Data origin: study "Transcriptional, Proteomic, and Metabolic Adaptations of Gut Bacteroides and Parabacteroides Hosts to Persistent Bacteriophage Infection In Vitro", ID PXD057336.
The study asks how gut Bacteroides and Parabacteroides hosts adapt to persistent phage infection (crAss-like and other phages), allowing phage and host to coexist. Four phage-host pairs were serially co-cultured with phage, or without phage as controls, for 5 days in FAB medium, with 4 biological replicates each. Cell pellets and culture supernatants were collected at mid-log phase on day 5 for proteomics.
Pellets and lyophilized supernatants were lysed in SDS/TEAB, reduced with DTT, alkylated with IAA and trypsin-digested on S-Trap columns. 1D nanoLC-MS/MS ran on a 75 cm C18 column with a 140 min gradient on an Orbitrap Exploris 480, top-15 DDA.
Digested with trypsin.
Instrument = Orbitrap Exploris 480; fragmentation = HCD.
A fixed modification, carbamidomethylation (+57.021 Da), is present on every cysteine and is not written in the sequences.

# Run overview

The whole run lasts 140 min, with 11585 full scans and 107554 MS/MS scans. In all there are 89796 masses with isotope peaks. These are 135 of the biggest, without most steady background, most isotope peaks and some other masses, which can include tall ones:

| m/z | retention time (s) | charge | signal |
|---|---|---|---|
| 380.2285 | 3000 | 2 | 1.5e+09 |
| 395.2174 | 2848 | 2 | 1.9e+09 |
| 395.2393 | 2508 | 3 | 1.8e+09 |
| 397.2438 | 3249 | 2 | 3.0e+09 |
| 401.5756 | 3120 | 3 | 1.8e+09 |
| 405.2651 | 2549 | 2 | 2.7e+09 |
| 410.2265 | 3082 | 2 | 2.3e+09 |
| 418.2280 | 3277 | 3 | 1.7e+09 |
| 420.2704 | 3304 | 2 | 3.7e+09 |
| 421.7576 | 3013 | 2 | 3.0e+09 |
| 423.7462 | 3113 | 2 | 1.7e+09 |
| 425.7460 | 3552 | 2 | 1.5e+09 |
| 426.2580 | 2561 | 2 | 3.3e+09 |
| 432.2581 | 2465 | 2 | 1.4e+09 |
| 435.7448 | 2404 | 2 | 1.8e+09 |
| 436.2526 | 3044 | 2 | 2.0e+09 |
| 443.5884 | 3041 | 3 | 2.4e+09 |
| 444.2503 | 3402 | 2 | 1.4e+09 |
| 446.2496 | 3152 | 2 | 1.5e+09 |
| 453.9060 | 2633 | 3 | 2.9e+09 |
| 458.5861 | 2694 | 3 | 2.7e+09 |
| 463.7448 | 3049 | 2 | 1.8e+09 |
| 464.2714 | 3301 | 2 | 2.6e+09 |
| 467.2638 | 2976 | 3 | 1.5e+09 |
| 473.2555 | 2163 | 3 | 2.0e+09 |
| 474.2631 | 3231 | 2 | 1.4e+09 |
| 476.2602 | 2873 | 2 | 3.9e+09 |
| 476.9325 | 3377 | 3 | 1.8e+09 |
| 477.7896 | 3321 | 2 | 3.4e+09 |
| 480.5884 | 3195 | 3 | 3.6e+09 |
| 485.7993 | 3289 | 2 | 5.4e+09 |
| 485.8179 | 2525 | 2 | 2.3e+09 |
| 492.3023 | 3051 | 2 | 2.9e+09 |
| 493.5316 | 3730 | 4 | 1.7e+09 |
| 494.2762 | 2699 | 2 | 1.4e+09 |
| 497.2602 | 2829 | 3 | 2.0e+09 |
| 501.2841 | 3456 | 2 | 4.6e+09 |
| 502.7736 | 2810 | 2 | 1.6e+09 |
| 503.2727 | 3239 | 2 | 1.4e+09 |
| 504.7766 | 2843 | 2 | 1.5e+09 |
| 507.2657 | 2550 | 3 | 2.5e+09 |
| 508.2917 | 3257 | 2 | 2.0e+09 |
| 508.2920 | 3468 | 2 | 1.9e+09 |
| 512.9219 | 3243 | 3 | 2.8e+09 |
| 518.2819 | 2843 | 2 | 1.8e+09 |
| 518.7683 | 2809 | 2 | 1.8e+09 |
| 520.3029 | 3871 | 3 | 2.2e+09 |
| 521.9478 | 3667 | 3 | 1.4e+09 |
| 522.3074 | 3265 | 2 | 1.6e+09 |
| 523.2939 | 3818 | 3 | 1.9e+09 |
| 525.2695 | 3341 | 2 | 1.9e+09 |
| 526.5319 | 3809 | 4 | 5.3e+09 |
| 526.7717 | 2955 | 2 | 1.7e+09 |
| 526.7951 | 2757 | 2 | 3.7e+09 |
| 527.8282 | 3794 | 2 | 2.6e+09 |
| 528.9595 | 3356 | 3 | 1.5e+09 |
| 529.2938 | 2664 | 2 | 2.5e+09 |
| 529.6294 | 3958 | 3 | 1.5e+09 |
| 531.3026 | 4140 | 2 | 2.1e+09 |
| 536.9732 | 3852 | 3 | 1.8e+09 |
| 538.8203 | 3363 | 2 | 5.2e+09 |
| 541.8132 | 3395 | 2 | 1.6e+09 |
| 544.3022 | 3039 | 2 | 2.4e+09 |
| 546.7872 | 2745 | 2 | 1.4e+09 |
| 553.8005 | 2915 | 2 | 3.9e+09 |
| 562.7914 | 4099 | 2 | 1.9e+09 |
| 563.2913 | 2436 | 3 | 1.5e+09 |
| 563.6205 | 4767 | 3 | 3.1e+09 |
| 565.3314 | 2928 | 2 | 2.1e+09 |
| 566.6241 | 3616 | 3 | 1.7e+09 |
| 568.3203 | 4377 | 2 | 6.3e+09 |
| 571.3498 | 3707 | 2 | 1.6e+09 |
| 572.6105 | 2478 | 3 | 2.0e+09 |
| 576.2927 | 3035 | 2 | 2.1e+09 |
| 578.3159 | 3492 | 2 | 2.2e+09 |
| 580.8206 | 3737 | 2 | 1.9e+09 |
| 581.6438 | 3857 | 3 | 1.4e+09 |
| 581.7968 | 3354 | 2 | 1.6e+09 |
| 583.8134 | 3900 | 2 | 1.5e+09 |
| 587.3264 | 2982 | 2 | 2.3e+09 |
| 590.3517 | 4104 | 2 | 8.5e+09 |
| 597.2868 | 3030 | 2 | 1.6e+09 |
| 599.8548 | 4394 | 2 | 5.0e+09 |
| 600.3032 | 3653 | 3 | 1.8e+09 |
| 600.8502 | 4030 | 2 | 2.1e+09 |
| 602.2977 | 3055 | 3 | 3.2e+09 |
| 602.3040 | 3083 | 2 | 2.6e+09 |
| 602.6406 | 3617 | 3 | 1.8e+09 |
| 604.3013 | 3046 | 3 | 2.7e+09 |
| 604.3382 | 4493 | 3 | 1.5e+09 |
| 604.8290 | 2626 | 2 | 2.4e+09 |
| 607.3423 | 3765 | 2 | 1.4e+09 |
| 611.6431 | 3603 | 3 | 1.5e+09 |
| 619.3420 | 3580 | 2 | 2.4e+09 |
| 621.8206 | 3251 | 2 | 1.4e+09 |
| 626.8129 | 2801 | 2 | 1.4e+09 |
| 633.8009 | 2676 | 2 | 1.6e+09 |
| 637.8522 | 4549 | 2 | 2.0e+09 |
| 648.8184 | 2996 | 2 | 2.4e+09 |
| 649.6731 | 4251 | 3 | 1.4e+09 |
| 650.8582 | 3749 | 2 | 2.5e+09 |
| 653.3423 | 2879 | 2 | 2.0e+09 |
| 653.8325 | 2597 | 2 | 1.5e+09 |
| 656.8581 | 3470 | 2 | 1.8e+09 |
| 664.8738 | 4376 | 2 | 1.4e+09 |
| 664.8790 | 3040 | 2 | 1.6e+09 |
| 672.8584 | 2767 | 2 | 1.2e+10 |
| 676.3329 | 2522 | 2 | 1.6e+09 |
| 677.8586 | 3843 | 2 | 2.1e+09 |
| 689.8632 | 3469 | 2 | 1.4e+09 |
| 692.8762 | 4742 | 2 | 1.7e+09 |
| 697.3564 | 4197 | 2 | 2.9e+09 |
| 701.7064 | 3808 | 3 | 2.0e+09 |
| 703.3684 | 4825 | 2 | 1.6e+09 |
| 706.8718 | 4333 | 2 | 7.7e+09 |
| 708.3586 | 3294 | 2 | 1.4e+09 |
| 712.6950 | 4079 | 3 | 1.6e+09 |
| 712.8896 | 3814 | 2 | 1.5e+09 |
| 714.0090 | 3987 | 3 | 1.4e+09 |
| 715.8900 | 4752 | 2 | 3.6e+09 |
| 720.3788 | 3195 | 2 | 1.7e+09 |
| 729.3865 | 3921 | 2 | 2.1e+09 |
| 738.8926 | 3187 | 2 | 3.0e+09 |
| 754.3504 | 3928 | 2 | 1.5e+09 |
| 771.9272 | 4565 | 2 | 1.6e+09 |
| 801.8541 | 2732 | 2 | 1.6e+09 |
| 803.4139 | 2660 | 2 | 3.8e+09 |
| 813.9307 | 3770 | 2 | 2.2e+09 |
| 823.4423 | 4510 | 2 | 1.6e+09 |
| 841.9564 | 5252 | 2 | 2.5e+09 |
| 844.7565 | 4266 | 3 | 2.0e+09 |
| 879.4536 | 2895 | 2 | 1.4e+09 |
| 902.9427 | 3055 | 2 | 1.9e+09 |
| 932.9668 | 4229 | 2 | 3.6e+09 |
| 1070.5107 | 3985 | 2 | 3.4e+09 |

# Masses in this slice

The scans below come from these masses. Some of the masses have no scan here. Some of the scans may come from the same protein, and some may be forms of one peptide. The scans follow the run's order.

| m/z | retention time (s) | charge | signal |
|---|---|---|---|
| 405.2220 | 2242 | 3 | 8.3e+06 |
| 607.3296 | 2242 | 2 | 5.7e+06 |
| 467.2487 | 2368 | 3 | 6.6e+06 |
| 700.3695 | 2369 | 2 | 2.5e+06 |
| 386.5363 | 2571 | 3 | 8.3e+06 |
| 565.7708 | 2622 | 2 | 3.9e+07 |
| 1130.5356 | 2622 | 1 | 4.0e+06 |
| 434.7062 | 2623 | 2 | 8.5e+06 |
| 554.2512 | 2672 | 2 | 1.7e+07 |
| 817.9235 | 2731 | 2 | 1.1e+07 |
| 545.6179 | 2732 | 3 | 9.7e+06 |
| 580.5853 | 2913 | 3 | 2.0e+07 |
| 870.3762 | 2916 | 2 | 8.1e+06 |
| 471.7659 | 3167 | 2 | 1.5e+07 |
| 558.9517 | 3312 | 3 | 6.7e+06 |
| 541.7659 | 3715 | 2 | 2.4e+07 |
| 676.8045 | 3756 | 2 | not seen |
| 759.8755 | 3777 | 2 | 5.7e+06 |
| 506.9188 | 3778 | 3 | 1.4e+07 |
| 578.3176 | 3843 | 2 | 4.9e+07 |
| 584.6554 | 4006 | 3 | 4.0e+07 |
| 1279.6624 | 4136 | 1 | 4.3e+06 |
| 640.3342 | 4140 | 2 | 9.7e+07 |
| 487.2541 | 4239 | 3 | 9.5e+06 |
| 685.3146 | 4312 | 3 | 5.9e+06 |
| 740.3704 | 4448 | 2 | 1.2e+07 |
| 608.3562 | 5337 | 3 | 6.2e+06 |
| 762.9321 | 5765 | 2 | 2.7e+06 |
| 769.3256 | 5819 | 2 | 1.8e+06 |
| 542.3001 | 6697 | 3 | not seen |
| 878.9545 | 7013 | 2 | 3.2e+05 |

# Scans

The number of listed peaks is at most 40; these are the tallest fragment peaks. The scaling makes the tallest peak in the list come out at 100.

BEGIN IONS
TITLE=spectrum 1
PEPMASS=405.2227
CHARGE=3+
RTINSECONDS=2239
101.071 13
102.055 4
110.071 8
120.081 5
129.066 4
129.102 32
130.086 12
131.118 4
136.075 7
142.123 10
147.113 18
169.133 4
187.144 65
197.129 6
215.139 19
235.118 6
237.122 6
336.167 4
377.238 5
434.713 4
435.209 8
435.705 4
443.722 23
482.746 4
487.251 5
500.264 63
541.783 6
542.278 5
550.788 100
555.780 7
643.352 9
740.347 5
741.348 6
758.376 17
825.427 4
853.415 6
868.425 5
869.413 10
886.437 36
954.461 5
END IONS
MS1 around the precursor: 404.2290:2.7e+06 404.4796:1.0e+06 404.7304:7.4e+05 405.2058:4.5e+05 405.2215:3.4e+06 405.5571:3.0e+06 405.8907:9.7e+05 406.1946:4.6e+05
Shortlist:
1. ITLQDRPNEK (almost certain)
From: DUF4249 domain-containing protein (DWX27_15340, A0AAQ0LM88, Bacteroides intestinalis)
What each peak is:
ion	m/z
imm. Q	101.071
imm. E	102.055
y1-H2O	129.102
y1-NH3	130.086
y1	147.113
a2	187.144
b2-H2O	197.129
b2	215.139
y7-H2O++	434.713
y7-NH3++	435.209
y7++	443.722
y4	487.251
y8++	500.264
y9-H2O++	541.783
y9-NH3++	542.278
y9++	550.788
y5	643.352
y6-NH3	741.348
y6	758.376
y7-H2O	868.425
y7-NH3	869.413
y7	886.437

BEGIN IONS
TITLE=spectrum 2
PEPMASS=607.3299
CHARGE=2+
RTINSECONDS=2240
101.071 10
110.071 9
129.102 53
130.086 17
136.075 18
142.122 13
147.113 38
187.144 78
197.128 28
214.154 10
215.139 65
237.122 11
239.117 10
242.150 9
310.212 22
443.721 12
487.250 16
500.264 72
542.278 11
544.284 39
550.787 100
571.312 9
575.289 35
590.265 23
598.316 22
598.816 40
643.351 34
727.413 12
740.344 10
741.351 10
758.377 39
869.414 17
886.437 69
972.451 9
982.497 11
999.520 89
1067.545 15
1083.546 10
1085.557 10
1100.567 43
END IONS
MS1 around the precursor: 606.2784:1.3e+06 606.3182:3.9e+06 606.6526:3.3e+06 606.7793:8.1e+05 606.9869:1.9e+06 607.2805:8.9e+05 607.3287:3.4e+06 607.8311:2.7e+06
The same neutral mass as scan 1, at another charge and at about the same time. Shared peaks include scan 1's y1, y4, y5, y6, y7, y7++, y8++ and y9++.
Shortlist:
1. ITLQDRPNEK (almost certain)
From: DUF4249 domain-containing protein (DWX27_15340, A0AAQ0LM88, Bacteroides intestinalis)
What each peak is:
ion	m/z
imm. Q	101.071
y1-H2O	129.102
y1-NH3	130.086
y1	147.113
a2	187.144
b2-H2O	197.128
internal LQ-CO	214.154
b2	215.139
internal LQ	242.150
b3-H2O	310.212
y7++	443.721
y4	487.250
y8++	500.264
y9-NH3++	542.278
y9++	550.787
b5	571.312
prec-NH3++	598.816
y5	643.351
b6	727.413
y6-NH3	741.351
y6	758.377
y7-NH3	869.414
y7	886.437
y8-NH3	982.497
y8	999.520
b9	1067.545
y9-NH3	1083.546
y9	1100.567

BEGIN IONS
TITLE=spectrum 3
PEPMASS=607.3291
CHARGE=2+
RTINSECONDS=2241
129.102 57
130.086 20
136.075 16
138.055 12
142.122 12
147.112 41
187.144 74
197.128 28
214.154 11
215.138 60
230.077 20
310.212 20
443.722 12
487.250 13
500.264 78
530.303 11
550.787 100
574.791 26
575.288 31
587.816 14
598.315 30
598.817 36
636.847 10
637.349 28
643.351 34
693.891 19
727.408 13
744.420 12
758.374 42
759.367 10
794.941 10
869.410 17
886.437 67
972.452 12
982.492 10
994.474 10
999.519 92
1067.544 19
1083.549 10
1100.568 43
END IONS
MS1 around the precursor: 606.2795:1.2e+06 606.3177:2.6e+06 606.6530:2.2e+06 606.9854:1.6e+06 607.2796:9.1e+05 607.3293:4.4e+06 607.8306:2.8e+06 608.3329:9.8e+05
Same precursor as scan 2 and at about the same time. Shared peaks include scan 2's y5, y6, y7, y7++, y8, y8++, y9 and y9++.
Shortlist:
1. ITLQDRPNEK (almost certain)
From: DUF4249 domain-containing protein (DWX27_15340, A0AAQ0LM88, Bacteroides intestinalis)
What each peak is:
ion	m/z
y1-H2O	129.102
y1-NH3	130.086
y1	147.112
a2	187.144
b2-H2O	197.128
b2	215.138
b3-H2O	310.212
y7++	443.722
y4	487.250
y8++	500.264
y9++	550.787
prec-NH3++	598.817
y5	643.351
b6	727.408
y6	758.374
y7-NH3	869.410
y7	886.437
y8-NH3	982.492
y8	999.519
b9	1067.544
y9-NH3	1083.549
y9	1100.568

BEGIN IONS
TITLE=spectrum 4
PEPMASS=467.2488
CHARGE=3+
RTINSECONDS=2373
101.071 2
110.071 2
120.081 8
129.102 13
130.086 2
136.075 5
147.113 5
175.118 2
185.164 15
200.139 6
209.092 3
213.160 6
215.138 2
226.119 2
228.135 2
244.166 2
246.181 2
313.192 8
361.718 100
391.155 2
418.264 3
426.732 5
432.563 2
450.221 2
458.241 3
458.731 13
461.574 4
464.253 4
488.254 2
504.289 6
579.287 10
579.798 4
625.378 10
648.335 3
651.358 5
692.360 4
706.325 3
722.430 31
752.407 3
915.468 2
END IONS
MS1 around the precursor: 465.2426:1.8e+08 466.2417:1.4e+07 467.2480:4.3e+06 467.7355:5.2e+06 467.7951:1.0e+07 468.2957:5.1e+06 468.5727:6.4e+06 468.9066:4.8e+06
Shortlist:
1. NKLEYTFSNKR (highly likely)
From: 23S rRNA (Uracil(1939)-C(5))-methyltransferase RlmD (rlmD, A0A4Q5HDC0, Bacteroides intestinalis)
What each peak is:
ion	m/z
imm. F	120.081
imm. Y	136.075
y1	175.118
b2-NH3	226.119
y7++	458.241
prec-NH3+++	461.574
y4	504.289
b5	648.335
y5	651.358
y6	752.407
y7	915.468

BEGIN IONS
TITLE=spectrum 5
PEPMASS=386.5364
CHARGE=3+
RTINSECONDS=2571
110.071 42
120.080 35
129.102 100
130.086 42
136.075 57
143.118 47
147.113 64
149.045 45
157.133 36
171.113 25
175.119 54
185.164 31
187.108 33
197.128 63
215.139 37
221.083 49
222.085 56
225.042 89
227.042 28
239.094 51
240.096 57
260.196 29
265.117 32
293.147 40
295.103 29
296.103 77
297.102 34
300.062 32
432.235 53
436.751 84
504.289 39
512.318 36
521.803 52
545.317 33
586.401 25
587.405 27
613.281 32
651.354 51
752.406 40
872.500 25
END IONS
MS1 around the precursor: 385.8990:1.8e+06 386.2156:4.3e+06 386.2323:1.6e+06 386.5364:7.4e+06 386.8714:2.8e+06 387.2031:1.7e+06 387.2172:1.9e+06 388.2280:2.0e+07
Relative to scan 4, this peptide measures about 242.14 Da lighter. Shared peaks include scan 4's y1, y4, y5 and y6.
Shortlist:
1. LEYTFSNKR (almost certain)
From: 23S rRNA (Uracil(1939)-C(5))-methyltransferase RlmD (rlmD, A0A4Q5HDC0, Bacteroides intestinalis)
What each peak is:
ion	m/z
imm. F	120.080
imm. Y	136.075
y1	175.119
a2	215.139
y4	504.289
y5	651.354
y6	752.406

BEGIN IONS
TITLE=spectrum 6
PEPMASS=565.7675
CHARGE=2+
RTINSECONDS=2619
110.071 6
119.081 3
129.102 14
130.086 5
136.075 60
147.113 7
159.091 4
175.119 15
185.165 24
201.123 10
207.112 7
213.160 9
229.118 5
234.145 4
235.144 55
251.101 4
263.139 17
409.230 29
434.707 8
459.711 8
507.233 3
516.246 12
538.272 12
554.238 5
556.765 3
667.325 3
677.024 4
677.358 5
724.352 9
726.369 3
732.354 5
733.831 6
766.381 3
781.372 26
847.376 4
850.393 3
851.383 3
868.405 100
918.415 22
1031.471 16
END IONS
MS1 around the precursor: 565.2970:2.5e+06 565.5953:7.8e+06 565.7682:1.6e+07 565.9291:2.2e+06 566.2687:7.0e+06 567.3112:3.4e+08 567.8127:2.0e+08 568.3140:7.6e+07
Shortlist:
1. VYSGWEPHR (highly likely)
From: DUF4249 domain-containing protein (DWX27_15340, A0AAQ0LM88, Bacteroides intestinalis)
What each peak is:
ion	m/z
imm. H	110.071
imm. Y	136.075
imm. W	159.091
y1	175.119
a2	235.144
internal YS	251.101
b2	263.139
y3	409.230
y7++	434.707
y8-H2O++	507.233
y4	538.272
prec-H2O++	556.765
y5	724.352
y6	781.372
y7-H2O	850.393
y7-NH3	851.383
y7	868.405
y8	1031.471

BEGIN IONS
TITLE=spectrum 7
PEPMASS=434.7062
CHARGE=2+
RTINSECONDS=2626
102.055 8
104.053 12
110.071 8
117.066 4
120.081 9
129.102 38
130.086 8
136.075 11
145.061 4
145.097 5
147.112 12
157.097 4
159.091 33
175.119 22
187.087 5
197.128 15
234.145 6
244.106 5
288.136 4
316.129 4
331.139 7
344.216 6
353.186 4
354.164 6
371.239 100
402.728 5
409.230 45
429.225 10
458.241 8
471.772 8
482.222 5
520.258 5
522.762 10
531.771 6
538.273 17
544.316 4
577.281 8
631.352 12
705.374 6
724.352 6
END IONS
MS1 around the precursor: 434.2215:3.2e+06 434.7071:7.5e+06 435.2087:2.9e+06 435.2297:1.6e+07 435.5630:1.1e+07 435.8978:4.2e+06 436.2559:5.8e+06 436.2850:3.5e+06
Against scan 6, the neutral mass is about 262.12 Da lighter. The two peak together, so the shorter may have broken off the longer in the ion source. Shared peaks include that scan's y1, y3, y4 and y5.
Shortlist:
1. SGWEPHR (highly likely)
From: DUF4249 domain-containing protein (DWX27_15340, A0AAQ0LM88, Bacteroides intestinalis)
What each peak is:
ion	m/z
imm. E	102.055
imm. H	110.071
a2	117.066
b2	145.061
imm. W	159.091
y1	175.119
b3	331.139
y5-NH3++	354.164
y3	409.230
y4-H2O	520.258
y4	538.273
y5	724.352

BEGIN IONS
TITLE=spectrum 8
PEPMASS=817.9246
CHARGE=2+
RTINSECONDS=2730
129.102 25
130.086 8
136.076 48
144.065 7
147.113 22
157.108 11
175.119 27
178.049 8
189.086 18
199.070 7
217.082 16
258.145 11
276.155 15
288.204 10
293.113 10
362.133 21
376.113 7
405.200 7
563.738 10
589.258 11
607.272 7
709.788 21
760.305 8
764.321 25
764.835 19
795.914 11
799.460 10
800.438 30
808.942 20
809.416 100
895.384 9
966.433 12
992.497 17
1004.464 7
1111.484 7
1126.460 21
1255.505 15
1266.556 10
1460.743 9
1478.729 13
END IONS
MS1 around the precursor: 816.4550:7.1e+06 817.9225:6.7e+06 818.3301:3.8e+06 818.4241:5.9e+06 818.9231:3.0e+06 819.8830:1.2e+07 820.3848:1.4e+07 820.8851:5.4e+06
Shortlist:
1. RIVYVSCNPATQAR (highly likely)
From: 23S rRNA (Uracil(1939)-C(5))-methyltransferase RlmD (rlmD, A0A4Q5HDC0, Bacteroides intestinalis)
What each peak is:
ion	m/z
imm. Y	136.076
y1-H2O	157.108
y1	175.119
prec-NH3++	809.416
b8	992.497
y9	1004.464
b13	1460.743
y13	1478.729

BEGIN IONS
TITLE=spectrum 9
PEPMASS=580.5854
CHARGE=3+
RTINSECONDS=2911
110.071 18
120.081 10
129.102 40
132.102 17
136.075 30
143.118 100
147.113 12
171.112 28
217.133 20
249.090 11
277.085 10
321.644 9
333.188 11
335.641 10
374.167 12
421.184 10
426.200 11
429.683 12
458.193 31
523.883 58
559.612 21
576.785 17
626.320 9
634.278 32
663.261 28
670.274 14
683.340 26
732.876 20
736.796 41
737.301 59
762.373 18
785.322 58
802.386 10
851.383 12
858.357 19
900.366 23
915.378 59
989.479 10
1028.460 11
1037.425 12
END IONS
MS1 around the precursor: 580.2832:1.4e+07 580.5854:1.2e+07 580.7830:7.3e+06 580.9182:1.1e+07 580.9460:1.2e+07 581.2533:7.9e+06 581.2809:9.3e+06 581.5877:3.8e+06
Shortlist:
1. AVPFCQHYGVCGGCK (almost certain)
From: 23S rRNA (Uracil(1939)-C(5))-methyltransferase RlmD (rlmD, A0A4Q5HDC0, Bacteroides intestinalis)
What each peak is:
ion	m/z
imm. H	110.071
imm. F	120.081
y1-H2O	129.102
imm. Y	136.075
a2	143.118
y1	147.113
b2	171.112
y4	421.184
y13+++	523.883
y11++	663.261
internal PFCQH	670.274
y12++	736.796
y7	737.301
y13++	785.322
y8	900.366
y9	1037.425

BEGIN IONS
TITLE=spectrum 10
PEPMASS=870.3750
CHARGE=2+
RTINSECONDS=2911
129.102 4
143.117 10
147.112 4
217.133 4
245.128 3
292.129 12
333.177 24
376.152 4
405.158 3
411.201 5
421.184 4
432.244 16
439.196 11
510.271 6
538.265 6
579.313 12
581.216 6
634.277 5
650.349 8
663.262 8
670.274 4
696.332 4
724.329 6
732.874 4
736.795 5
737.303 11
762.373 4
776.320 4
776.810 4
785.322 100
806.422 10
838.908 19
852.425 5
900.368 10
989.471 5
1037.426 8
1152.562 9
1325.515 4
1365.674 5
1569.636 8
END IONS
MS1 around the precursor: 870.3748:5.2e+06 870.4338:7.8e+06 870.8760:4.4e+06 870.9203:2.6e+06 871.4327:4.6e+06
The same neutral mass as scan 9, at another charge and at about the same time. Recurring here: scan 9's y1, y4, y7, y8, y9, y11++, y12++ and y13++.
Shortlist:
1. AVPFCQHYGVCGGCK (almost certain)
From: 23S rRNA (Uracil(1939)-C(5))-methyltransferase RlmD (rlmD, A0A4Q5HDC0, Bacteroides intestinalis)
What each peak is:
ion	m/z
y1-H2O	129.102
a2	143.117
y1	147.112
internal PF-CO	217.133
internal PF	245.128
internal PFC	405.158
y4	421.184
y5	581.216
y11++	663.262
internal PFCQH	670.274
y12++	736.795
y7	737.303
y13-NH3++	776.810
y13++	785.322
y8	900.368
y9	1037.426
y11	1325.515
y13	1569.636
Apparently also in the isolation window: M[Oxidation]EVNVYNIKGEDTGR (2+), giving b3 376.152, y6 634.277, y7 762.373, y10 1152.562, y12 1365.674

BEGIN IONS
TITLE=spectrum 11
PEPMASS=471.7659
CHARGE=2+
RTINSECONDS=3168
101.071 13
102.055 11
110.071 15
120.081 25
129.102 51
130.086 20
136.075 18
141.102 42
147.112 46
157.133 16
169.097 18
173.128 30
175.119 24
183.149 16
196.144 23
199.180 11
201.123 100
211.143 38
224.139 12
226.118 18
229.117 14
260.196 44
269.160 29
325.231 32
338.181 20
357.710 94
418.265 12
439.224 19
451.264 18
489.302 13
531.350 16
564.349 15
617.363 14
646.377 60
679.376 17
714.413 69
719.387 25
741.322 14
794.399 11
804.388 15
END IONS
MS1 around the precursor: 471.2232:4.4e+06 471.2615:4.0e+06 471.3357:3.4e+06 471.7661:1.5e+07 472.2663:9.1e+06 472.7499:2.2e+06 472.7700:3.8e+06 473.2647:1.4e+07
Shortlist:
1. DIPQLTQK (more likely than not)
2. DIPDNKLK (less likely)
From: Mce related protein (BILFYP9_02752, A0A6N2VNZ3, Bacteroides intestinalis), if the peptide is right
What each peak is (first sequence):
ion	m/z
imm. Q	101.071
y1-H2O	129.102
y1-NH3	130.086
y1	147.112
a2	201.123
b2	229.117
y6++	357.710
y4	489.302
y5	617.363
y6	714.413
Apparently also in the isolation window: M[Oxidation]DDLIYR (2+), giving y1 175.119, y2 338.181, y3 451.264, y4 564.349, y5 679.376, y6 794.399

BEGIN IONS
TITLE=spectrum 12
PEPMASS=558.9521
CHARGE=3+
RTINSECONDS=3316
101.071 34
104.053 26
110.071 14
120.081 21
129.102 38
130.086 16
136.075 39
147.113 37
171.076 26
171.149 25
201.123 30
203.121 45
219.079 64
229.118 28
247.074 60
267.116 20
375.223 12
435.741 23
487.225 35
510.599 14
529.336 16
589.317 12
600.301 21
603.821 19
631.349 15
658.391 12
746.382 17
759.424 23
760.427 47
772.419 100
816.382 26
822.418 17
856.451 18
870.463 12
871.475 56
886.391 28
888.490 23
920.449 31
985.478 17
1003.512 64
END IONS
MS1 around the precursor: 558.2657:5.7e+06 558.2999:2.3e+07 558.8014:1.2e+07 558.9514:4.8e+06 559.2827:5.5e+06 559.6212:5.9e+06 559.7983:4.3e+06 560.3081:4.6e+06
Shortlist:
1. RNDTITDLDVHTFK (highly likely)
From: 23S rRNA (Uracil(1939)-C(5))-methyltransferase RlmD (rlmD, A0A4Q5HDC0, Bacteroides intestinalis)
What each peak is:
ion	m/z
imm. H	110.071
imm. F	120.081
y1-H2O	129.102
y1-NH3	130.086
y1	147.113
b4	487.225
y5	631.349
y6	746.382
b7	816.382

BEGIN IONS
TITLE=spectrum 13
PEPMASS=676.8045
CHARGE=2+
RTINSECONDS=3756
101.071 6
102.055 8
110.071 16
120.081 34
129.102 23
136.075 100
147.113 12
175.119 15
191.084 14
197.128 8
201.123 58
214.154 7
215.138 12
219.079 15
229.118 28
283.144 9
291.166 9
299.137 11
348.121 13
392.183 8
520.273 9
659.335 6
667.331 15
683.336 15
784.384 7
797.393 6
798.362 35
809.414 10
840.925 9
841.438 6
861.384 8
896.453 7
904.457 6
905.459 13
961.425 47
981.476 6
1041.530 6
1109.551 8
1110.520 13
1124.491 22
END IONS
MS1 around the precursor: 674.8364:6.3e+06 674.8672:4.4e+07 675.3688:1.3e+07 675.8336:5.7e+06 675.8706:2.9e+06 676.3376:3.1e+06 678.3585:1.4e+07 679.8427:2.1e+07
Shortlist:
1. DLYYDYTQSGK (almost certain)
From: Mce related protein (BILFYP9_02752, A0A6N2VNZ3, Bacteroides intestinalis)
What each peak is:
ion	m/z
imm. Q	101.071
y1-H2O	129.102
imm. Y	136.075
y1	147.113
a2	201.123
b2	229.118
y3	291.166
b3	392.183
y5	520.273
y6	683.336
y7	798.362
y8	961.425
y9	1124.491

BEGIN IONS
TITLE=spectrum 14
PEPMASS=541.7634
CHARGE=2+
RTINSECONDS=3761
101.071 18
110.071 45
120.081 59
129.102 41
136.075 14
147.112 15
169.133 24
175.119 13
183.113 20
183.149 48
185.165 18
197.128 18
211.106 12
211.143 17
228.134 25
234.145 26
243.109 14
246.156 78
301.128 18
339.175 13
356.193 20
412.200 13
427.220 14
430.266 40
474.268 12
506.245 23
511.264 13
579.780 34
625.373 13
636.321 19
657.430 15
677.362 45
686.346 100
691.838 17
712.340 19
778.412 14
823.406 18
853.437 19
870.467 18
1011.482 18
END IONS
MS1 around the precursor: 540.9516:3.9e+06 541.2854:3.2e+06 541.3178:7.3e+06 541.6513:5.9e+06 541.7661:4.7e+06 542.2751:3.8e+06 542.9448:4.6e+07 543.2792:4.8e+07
Shortlist:
1. SSPVFADGFR (about even)
From: Mce related protein (BILFYP9_02752, A0A6N2VNZ3, Bacteroides intestinalis), if the peptide is right
What each peak is:
ion	m/z
imm. F	120.081
y1	175.119
y6	712.340

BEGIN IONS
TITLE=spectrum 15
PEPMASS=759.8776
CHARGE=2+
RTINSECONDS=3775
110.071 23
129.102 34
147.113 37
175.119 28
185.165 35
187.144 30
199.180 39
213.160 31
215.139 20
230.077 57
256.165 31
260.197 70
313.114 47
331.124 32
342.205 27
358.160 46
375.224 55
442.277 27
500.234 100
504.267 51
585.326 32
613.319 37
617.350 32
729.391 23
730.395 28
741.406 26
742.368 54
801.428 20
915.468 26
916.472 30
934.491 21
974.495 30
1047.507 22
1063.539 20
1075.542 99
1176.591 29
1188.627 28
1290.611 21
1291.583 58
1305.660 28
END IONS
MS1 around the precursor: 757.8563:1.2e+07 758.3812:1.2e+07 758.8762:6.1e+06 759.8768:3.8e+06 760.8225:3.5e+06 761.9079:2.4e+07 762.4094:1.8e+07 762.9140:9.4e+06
Shortlist:
1. NDTITDLDVHTFK (highly likely)
From: 23S rRNA (Uracil(1939)-C(5))-methyltransferase RlmD (rlmD, A0A4Q5HDC0, Bacteroides intestinalis)
What each peak is:
ion	m/z
imm. H	110.071
y1-H2O	129.102
y1	147.113
b2	230.077
b3-H2O	313.114
b3	331.124
y8	974.495
y9	1075.542
y10	1188.627

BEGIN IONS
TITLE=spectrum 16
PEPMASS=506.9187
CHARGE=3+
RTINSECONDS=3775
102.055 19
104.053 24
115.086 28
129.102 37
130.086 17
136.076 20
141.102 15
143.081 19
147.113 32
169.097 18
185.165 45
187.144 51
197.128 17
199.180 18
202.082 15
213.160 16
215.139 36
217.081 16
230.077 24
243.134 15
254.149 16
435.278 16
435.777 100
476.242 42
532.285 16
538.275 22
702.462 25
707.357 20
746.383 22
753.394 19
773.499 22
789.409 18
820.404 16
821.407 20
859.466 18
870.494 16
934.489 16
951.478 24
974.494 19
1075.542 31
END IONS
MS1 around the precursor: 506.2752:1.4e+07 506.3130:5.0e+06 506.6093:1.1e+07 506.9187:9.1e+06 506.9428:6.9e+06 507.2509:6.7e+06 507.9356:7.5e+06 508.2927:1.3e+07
Same neutral mass as scan 15, at another charge and at about the same time. Recurring here: scan 15's b2, y1, y8 and y9.
Shortlist:
1. NDTITDLDVHTFK (almost certain)
From: 23S rRNA (Uracil(1939)-C(5))-methyltransferase RlmD (rlmD, A0A4Q5HDC0, Bacteroides intestinalis)
What each peak is:
ion	m/z
y1-H2O	129.102
y1-NH3	130.086
y1	147.113
a2	202.082
b2	230.077
y4	532.285
y9++	538.275
y6	746.383
y7	859.466
y8	974.494
y9	1075.542

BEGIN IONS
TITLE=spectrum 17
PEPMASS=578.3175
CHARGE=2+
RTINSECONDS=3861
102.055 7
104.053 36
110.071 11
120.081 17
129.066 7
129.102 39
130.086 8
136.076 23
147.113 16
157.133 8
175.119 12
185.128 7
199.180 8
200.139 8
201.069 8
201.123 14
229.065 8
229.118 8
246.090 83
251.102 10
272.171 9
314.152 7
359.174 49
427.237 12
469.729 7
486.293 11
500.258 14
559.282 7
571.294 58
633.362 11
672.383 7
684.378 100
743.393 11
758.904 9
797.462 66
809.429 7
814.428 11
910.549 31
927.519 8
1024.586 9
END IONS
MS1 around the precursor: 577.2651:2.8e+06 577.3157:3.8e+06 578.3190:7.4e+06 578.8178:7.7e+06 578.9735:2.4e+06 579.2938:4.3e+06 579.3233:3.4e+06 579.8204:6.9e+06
Shortlist:
1. MNLLLANNPR (highly likely)
From: Mce related protein (BILFYP9_02752, A0A6N2VNZ3, Bacteroides intestinalis)
What each peak is:
ion	m/z
imm. M	104.053
internal LA-CO	157.133
y1	175.119
internal LA	185.128
b2-NH3	229.065
b2	246.090
y2	272.171
b3	359.174
y4	500.258
y5	571.294
y6	684.378
y7	797.462
y8	910.549
y9	1024.586

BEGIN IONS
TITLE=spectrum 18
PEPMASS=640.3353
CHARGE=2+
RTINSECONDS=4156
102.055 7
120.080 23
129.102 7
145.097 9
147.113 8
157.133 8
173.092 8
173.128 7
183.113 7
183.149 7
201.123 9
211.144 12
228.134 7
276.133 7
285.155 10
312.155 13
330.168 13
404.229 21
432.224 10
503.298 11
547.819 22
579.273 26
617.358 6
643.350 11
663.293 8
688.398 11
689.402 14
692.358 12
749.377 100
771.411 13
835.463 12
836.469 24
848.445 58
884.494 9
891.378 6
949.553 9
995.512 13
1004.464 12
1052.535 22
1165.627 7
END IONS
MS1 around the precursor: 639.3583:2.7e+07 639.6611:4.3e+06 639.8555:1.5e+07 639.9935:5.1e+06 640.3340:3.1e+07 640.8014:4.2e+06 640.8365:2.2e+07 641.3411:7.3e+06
Shortlist:
1. GGLGFVGISSETR (almost certain)
From: DUF4249 domain-containing protein (DWX27_15340, A0AAQ0LM88, Bacteroides intestinalis)
What each peak is:
ion	m/z
imm. E	102.055
imm. F	120.080
b3	228.134
b4	285.155
a5	404.229
b5	432.224
y5	579.273
y6	692.358
y7	749.377
y8	848.445
y9	995.512
y10	1052.535
y11	1165.627
Apparently also in the isolation window: LSELFATQQLK (2+), giving y1 147.113, b2 201.123, b3 330.168, y5 617.358, y6 688.398, y7 835.463

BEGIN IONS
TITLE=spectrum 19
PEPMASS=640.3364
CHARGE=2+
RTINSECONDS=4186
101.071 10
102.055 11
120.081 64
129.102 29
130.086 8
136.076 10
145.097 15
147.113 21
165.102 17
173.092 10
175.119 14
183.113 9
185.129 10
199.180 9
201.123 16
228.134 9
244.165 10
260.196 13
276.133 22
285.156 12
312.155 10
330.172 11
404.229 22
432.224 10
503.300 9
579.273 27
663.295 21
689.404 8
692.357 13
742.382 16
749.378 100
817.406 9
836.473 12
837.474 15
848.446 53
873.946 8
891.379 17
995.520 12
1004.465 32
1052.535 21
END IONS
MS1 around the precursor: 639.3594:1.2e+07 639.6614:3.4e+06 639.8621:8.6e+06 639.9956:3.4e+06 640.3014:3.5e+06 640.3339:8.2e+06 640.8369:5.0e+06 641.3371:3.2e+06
The same precursor as scan 18 and at about the same time. Recurring here: that scan's b4, b5, y5, y6, y7, y8, y9 and y10.
Shortlist:
1. GGLGFVGISSETR (almost certain)
From: DUF4249 domain-containing protein (DWX27_15340, A0AAQ0LM88, Bacteroides intestinalis)
What each peak is:
ion	m/z
imm. E	102.055
imm. F	120.081
y1	175.119
internal IS-H2O	183.113
internal IS	201.123
b3	228.134
b4	285.156
a5	404.229
b5	432.224
y5	579.273
y6	692.357
y7	749.378
y8	848.446
y9	995.520
y10	1052.535

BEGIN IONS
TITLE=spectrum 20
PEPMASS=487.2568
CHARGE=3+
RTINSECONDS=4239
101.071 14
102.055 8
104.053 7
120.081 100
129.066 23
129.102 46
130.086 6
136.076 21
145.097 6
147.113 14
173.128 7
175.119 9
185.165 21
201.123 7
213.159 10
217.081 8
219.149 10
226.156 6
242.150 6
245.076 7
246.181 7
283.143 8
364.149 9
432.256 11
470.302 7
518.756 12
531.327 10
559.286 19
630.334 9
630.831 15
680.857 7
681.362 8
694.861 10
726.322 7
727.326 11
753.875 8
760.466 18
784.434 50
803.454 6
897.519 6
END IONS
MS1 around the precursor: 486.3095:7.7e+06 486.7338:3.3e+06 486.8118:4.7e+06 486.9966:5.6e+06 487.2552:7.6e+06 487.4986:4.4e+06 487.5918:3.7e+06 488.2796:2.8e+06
Shortlist:
1. AGATDFIPKPWEK (almost certain)
From: Transcriptional regulatory protein ZraR (zraR_1, A0A6N2XMH8, Bacteroides intestinalis)
What each peak is:
ion	m/z
a2	101.071
imm. E	102.055
imm. F	120.081
b2	129.066
y1-H2O	129.102
y1-NH3	130.086
y1	147.113
internal TD	217.081
internal PK	226.156
b4-H2O	283.143
internal TDF	364.149
y4	559.286
y10++	630.831
y12++	694.861
y6	784.434
y7	897.519

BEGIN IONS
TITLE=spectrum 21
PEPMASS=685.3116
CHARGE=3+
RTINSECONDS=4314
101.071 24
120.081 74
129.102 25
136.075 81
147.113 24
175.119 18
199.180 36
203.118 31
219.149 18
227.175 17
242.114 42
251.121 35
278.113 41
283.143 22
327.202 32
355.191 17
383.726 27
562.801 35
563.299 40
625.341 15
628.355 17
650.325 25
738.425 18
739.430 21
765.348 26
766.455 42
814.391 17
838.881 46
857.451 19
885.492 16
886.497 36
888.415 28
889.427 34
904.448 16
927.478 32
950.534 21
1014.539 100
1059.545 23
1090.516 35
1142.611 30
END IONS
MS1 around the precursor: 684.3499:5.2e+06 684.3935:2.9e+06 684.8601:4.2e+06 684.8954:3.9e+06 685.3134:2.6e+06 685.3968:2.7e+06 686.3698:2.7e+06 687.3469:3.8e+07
Shortlist:
1. YNVFTDDRFSDATCTLK as its M+1 isotope (more likely than not)
From: DUF4249 domain-containing protein (DWX27_15340, A0AAQ0LM88, Bacteroides intestinalis), if the peptide is right
What each peak is:
ion	m/z
imm. F	120.081
y1-H2O	129.102
imm. Y	136.075
y1	147.113
b2	278.113
y13++	765.348
y14++	838.881
y15++	888.415

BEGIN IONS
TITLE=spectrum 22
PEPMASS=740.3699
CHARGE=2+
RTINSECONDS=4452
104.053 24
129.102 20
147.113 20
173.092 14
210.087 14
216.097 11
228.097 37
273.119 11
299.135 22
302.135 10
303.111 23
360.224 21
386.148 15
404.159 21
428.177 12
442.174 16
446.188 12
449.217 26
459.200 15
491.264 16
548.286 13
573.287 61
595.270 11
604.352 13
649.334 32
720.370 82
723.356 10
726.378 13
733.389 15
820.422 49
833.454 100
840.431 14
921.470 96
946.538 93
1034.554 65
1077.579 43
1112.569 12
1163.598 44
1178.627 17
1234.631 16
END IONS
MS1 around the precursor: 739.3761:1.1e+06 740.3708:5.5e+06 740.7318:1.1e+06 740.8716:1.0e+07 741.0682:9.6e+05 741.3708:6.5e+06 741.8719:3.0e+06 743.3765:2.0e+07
Shortlist:
1. GSTAELTSELMGGVK (almost certain)
From: Mce related protein (BILFYP9_02752, A0A6N2VNZ3, Bacteroides intestinalis)
What each peak is:
ion	m/z
imm. M	104.053
y1-H2O	129.102
y1	147.113
internal TA	173.092
b3-H2O	228.097
b4-H2O	299.135
internal TAE	302.135
y4	360.224
b5-H2O	428.177
b5	446.188
y5	491.264
y6	604.352
y7	733.389
y8	820.422
y9	921.470
y10	1034.554
y11	1163.598
y12	1234.631
Apparently also in the isolation window: MGNTMLLATVCAAK (2+), giving b3 303.111, b4 404.159, y4 449.217, y5 548.286, y6 649.334, y7 720.370, y8 833.454, y9 946.538, y10 1077.579, y11 1178.627

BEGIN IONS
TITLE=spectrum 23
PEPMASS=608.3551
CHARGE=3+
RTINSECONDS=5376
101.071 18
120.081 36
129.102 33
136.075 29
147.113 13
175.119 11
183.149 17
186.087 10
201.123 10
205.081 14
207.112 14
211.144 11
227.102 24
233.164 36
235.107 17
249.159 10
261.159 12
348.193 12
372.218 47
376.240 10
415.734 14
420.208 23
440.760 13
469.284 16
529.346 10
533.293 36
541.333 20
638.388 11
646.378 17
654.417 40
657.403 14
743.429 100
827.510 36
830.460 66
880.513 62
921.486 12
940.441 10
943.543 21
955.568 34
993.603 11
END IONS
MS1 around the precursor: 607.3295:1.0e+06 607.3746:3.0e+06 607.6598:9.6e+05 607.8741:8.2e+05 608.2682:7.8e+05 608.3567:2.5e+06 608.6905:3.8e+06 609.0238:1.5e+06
Shortlist:
1. IGKIELPEISPILGSEK (almost certain)
From: 23S rRNA (Uracil(1939)-C(5))-methyltransferase RlmD (rlmD, A0A4Q5HDC0, Bacteroides intestinalis)
What each peak is:
ion	m/z
y1-H2O	129.102
y1	147.113
internal LP-CO	183.149
internal IS	201.123
internal LP	211.144
internal PE	227.102
y7++	372.218
b7++	376.240
y8++	415.734
y4	420.208
b8++	440.760
y5	533.293
b5	541.333
y6	646.378
b6	654.417
y7	743.429
y8	830.460
b8	880.513
y9	943.543
b9	993.603

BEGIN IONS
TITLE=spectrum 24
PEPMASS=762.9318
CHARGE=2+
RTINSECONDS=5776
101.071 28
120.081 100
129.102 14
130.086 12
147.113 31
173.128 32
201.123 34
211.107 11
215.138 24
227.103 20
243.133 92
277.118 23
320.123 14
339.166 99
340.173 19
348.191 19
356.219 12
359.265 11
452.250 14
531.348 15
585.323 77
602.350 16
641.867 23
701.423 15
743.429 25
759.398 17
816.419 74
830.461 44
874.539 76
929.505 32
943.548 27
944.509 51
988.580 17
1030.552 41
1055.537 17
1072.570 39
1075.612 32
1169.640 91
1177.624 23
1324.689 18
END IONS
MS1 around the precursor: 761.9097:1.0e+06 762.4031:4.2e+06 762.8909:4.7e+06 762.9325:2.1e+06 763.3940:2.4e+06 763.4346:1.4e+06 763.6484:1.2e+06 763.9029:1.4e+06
Against scan 23, the neutral mass is about 298.19 Da lighter. The peaks in common include scan 23's y1, y7, y8 and y9. Shifted by that mass: scan 23's b5 to 243.133 (b2 here), b6 to 356.219 (b3 here).
Shortlist:
1. IELPEISPILGSEK (almost certain)
From: 23S rRNA (Uracil(1939)-C(5))-methyltransferase RlmD (rlmD, A0A4Q5HDC0, Bacteroides intestinalis)
What each peak is:
ion	m/z
y1-H2O	129.102
y1-NH3	130.086
y1	147.113
a2	215.138
b2	243.133
b3	356.219
y11++	585.323
y12++	641.867
y7	743.429
y8	830.461
y9	943.548
y11	1169.640
Apparently also in the isolation window: GDFESNPFVTAVLK (2+), giving b3 320.123, y3 359.265, y5 531.348, y8 874.539, y9 988.580, y10 1075.612

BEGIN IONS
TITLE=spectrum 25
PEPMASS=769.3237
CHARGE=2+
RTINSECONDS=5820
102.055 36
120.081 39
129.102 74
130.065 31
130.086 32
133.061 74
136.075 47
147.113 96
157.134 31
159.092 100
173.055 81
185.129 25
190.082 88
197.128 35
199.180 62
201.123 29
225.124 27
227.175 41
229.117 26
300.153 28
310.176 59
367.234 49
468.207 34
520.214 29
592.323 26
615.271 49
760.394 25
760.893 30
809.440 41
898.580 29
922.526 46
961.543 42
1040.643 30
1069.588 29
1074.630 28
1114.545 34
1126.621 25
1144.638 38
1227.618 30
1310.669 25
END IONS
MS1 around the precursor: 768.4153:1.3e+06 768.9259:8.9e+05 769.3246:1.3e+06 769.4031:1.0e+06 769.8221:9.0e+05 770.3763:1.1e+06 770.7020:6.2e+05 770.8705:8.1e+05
Shortlist: unidentified

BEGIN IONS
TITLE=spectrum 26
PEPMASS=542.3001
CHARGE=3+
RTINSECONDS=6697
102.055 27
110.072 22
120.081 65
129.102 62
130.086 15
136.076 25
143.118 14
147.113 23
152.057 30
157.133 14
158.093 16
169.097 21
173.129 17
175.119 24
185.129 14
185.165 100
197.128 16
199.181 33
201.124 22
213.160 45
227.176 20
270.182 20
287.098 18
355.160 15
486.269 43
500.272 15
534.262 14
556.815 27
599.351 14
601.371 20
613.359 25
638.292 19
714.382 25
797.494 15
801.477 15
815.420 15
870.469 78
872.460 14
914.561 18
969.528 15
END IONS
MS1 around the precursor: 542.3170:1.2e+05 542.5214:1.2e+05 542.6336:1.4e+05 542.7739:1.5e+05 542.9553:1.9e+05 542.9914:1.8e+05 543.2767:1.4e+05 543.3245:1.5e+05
Shortlist:
1. GNDIILLADHFLQR (highly likely)
From: Transcriptional regulatory protein ZraR (zraR_1, A0A6N2XMH8, Bacteroides intestinalis)
What each peak is:
ion	m/z
imm. H	110.072
imm. F	120.081
y1-NH3	158.093
y1	175.119
b3	287.098
y8++	500.272
y9++	556.815
y10++	613.359
y6	815.420

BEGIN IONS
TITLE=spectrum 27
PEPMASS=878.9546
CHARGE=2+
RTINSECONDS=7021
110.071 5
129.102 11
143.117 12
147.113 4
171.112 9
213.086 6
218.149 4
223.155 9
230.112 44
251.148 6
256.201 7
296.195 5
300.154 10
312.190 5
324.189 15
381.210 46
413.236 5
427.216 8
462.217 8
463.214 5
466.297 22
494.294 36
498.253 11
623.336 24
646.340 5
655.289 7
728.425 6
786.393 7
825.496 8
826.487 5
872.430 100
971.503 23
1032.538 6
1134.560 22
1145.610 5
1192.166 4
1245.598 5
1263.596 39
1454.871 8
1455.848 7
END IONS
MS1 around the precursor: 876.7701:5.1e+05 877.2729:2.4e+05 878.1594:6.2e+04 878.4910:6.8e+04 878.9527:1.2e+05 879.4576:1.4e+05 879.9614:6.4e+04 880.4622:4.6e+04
Shortlist:
1. [Gln->pyro-Glu]-QVIGIEYVPEAIEDAK (almost certain)
From: 23S rRNA (Uracil(1939)-C(5))-methyltransferase RlmD (rlmD, A0A4Q5HDC0, Bacteroides intestinalis)
What each peak is:
ion	m/z
y1-H2O	129.102
internal IG-CO	143.117
y1	147.113
internal IG	171.112
y2	218.149
a3	296.195
internal GIE	300.154
b3	324.189
b4	381.210
internal IGIE	413.236
y4	462.217
internal GIEY	463.214
a5	466.297
b5	494.294
b6	623.336
y6	646.340
internal PEAIED	655.289
b7	786.393
y8	872.430
y9	971.503
y10	1134.560
y11-H2O	1245.598
y11	1263.596

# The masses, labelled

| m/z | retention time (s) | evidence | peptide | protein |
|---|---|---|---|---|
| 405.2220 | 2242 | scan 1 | ITLQDRPNEK | DUF4249 domain-containing protein (A0AAQ0LM88) |
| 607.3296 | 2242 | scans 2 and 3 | ITLQDRPNEK | DUF4249 domain-containing protein (A0AAQ0LM88) |
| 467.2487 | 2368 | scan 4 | NKLEYTFSNKR | rlmD |
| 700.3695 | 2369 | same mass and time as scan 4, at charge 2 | NKLEYTFSNKR | rlmD |
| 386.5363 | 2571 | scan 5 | LEYTFSNKR | rlmD |
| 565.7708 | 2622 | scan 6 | VYSGWEPHR | DUF4249 domain-containing protein (A0AAQ0LM88) |
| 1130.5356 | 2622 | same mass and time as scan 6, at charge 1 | VYSGWEPHR | DUF4249 domain-containing protein (A0AAQ0LM88) |
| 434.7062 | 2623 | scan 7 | SGWEPHR | DUF4249 domain-containing protein (A0AAQ0LM88) |
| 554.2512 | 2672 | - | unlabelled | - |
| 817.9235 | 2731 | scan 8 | RIVYVSCNPATQAR | rlmD |
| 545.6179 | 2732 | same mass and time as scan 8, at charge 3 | RIVYVSCNPATQAR | rlmD |
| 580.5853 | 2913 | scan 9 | AVPFCQHYGVCGGCK | rlmD |
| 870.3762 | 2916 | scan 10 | AVPFCQHYGVCGGCK | rlmD |
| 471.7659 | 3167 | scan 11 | DIPQLTQK (uncertain) | Mce related protein (A0A6N2VNZ3), if the peptide is right |
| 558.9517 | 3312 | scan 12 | RNDTITDLDVHTFK | rlmD |
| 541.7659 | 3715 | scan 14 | SSPVFADGFR (uncertain) | Mce related protein (A0A6N2VNZ3), if the peptide is right |
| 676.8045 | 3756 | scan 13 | DLYYDYTQSGK | Mce related protein (A0A6N2VNZ3) |
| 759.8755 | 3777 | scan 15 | NDTITDLDVHTFK | rlmD |
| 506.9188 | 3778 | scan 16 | NDTITDLDVHTFK | rlmD |
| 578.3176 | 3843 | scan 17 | MNLLLANNPR | Mce related protein (A0A6N2VNZ3) |
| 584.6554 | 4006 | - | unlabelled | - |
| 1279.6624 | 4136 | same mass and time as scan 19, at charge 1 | GGLGFVGISSETR | DUF4249 domain-containing protein (A0AAQ0LM88) |
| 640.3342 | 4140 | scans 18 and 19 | GGLGFVGISSETR | DUF4249 domain-containing protein (A0AAQ0LM88) |
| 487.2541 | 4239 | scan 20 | AGATDFIPKPWEK | Transcriptional regulatory protein ZraR (A0A6N2XMH8) |
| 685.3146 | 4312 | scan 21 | YNVFTDDRFSDATCTLK as its M+1 isotope (uncertain) | DUF4249 domain-containing protein (A0AAQ0LM88), if the peptide is right |
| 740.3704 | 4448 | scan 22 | GSTAELTSELMGGVK | Mce related protein (A0A6N2VNZ3) |
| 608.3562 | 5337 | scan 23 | IGKIELPEISPILGSEK | rlmD |
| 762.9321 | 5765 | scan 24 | IELPEISPILGSEK | rlmD |
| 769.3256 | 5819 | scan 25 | unlabelled | - |
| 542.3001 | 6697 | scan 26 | GNDIILLADHFLQR | Transcriptional regulatory protein ZraR (A0A6N2XMH8) |
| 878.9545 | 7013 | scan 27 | [Gln->pyro-Glu]-QVIGIEYVPEAIEDAK | rlmD |

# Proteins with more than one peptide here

- Scans 1, 2, 3, 6, 7, 18 and 19: 4 peptides of DUF4249 domain-containing protein (DWX27_15340, A0AAQ0LM88, Bacteroides intestinalis). These scans cover residues 166-174, 178-187 and 332-344 of its 364 residues. Scan 21 may belong here too.
- Scans 4, 5, 8, 9, 10, 12, 15, 16, 23, 24 and 27: 9 peptides of 23S rRNA (Uracil(1939)-C(5))-methyltransferase RlmD (rlmD, A0A4Q5HDC0, Bacteroides intestinalis). These scans cover residues 72-86, 110-126, 132-142, 269-282, 350-365 and 425-438 of its 476 residues.
- Scans 13, 17 and 22: 3 peptides of Mce related protein (BILFYP9_02752, A0A6N2VNZ3, Bacteroides intestinalis). These scans cover residues 69-79 and 95-119 of its 298 residues. Scans 11 and 14 may belong here too.
- Scans 20 and 26: 2 peptides of Transcriptional regulatory protein ZraR (zraR_1, A0A6N2XMH8, Bacteroides intestinalis). These scans cover residues 102-114 and 330-343 of its 456 residues.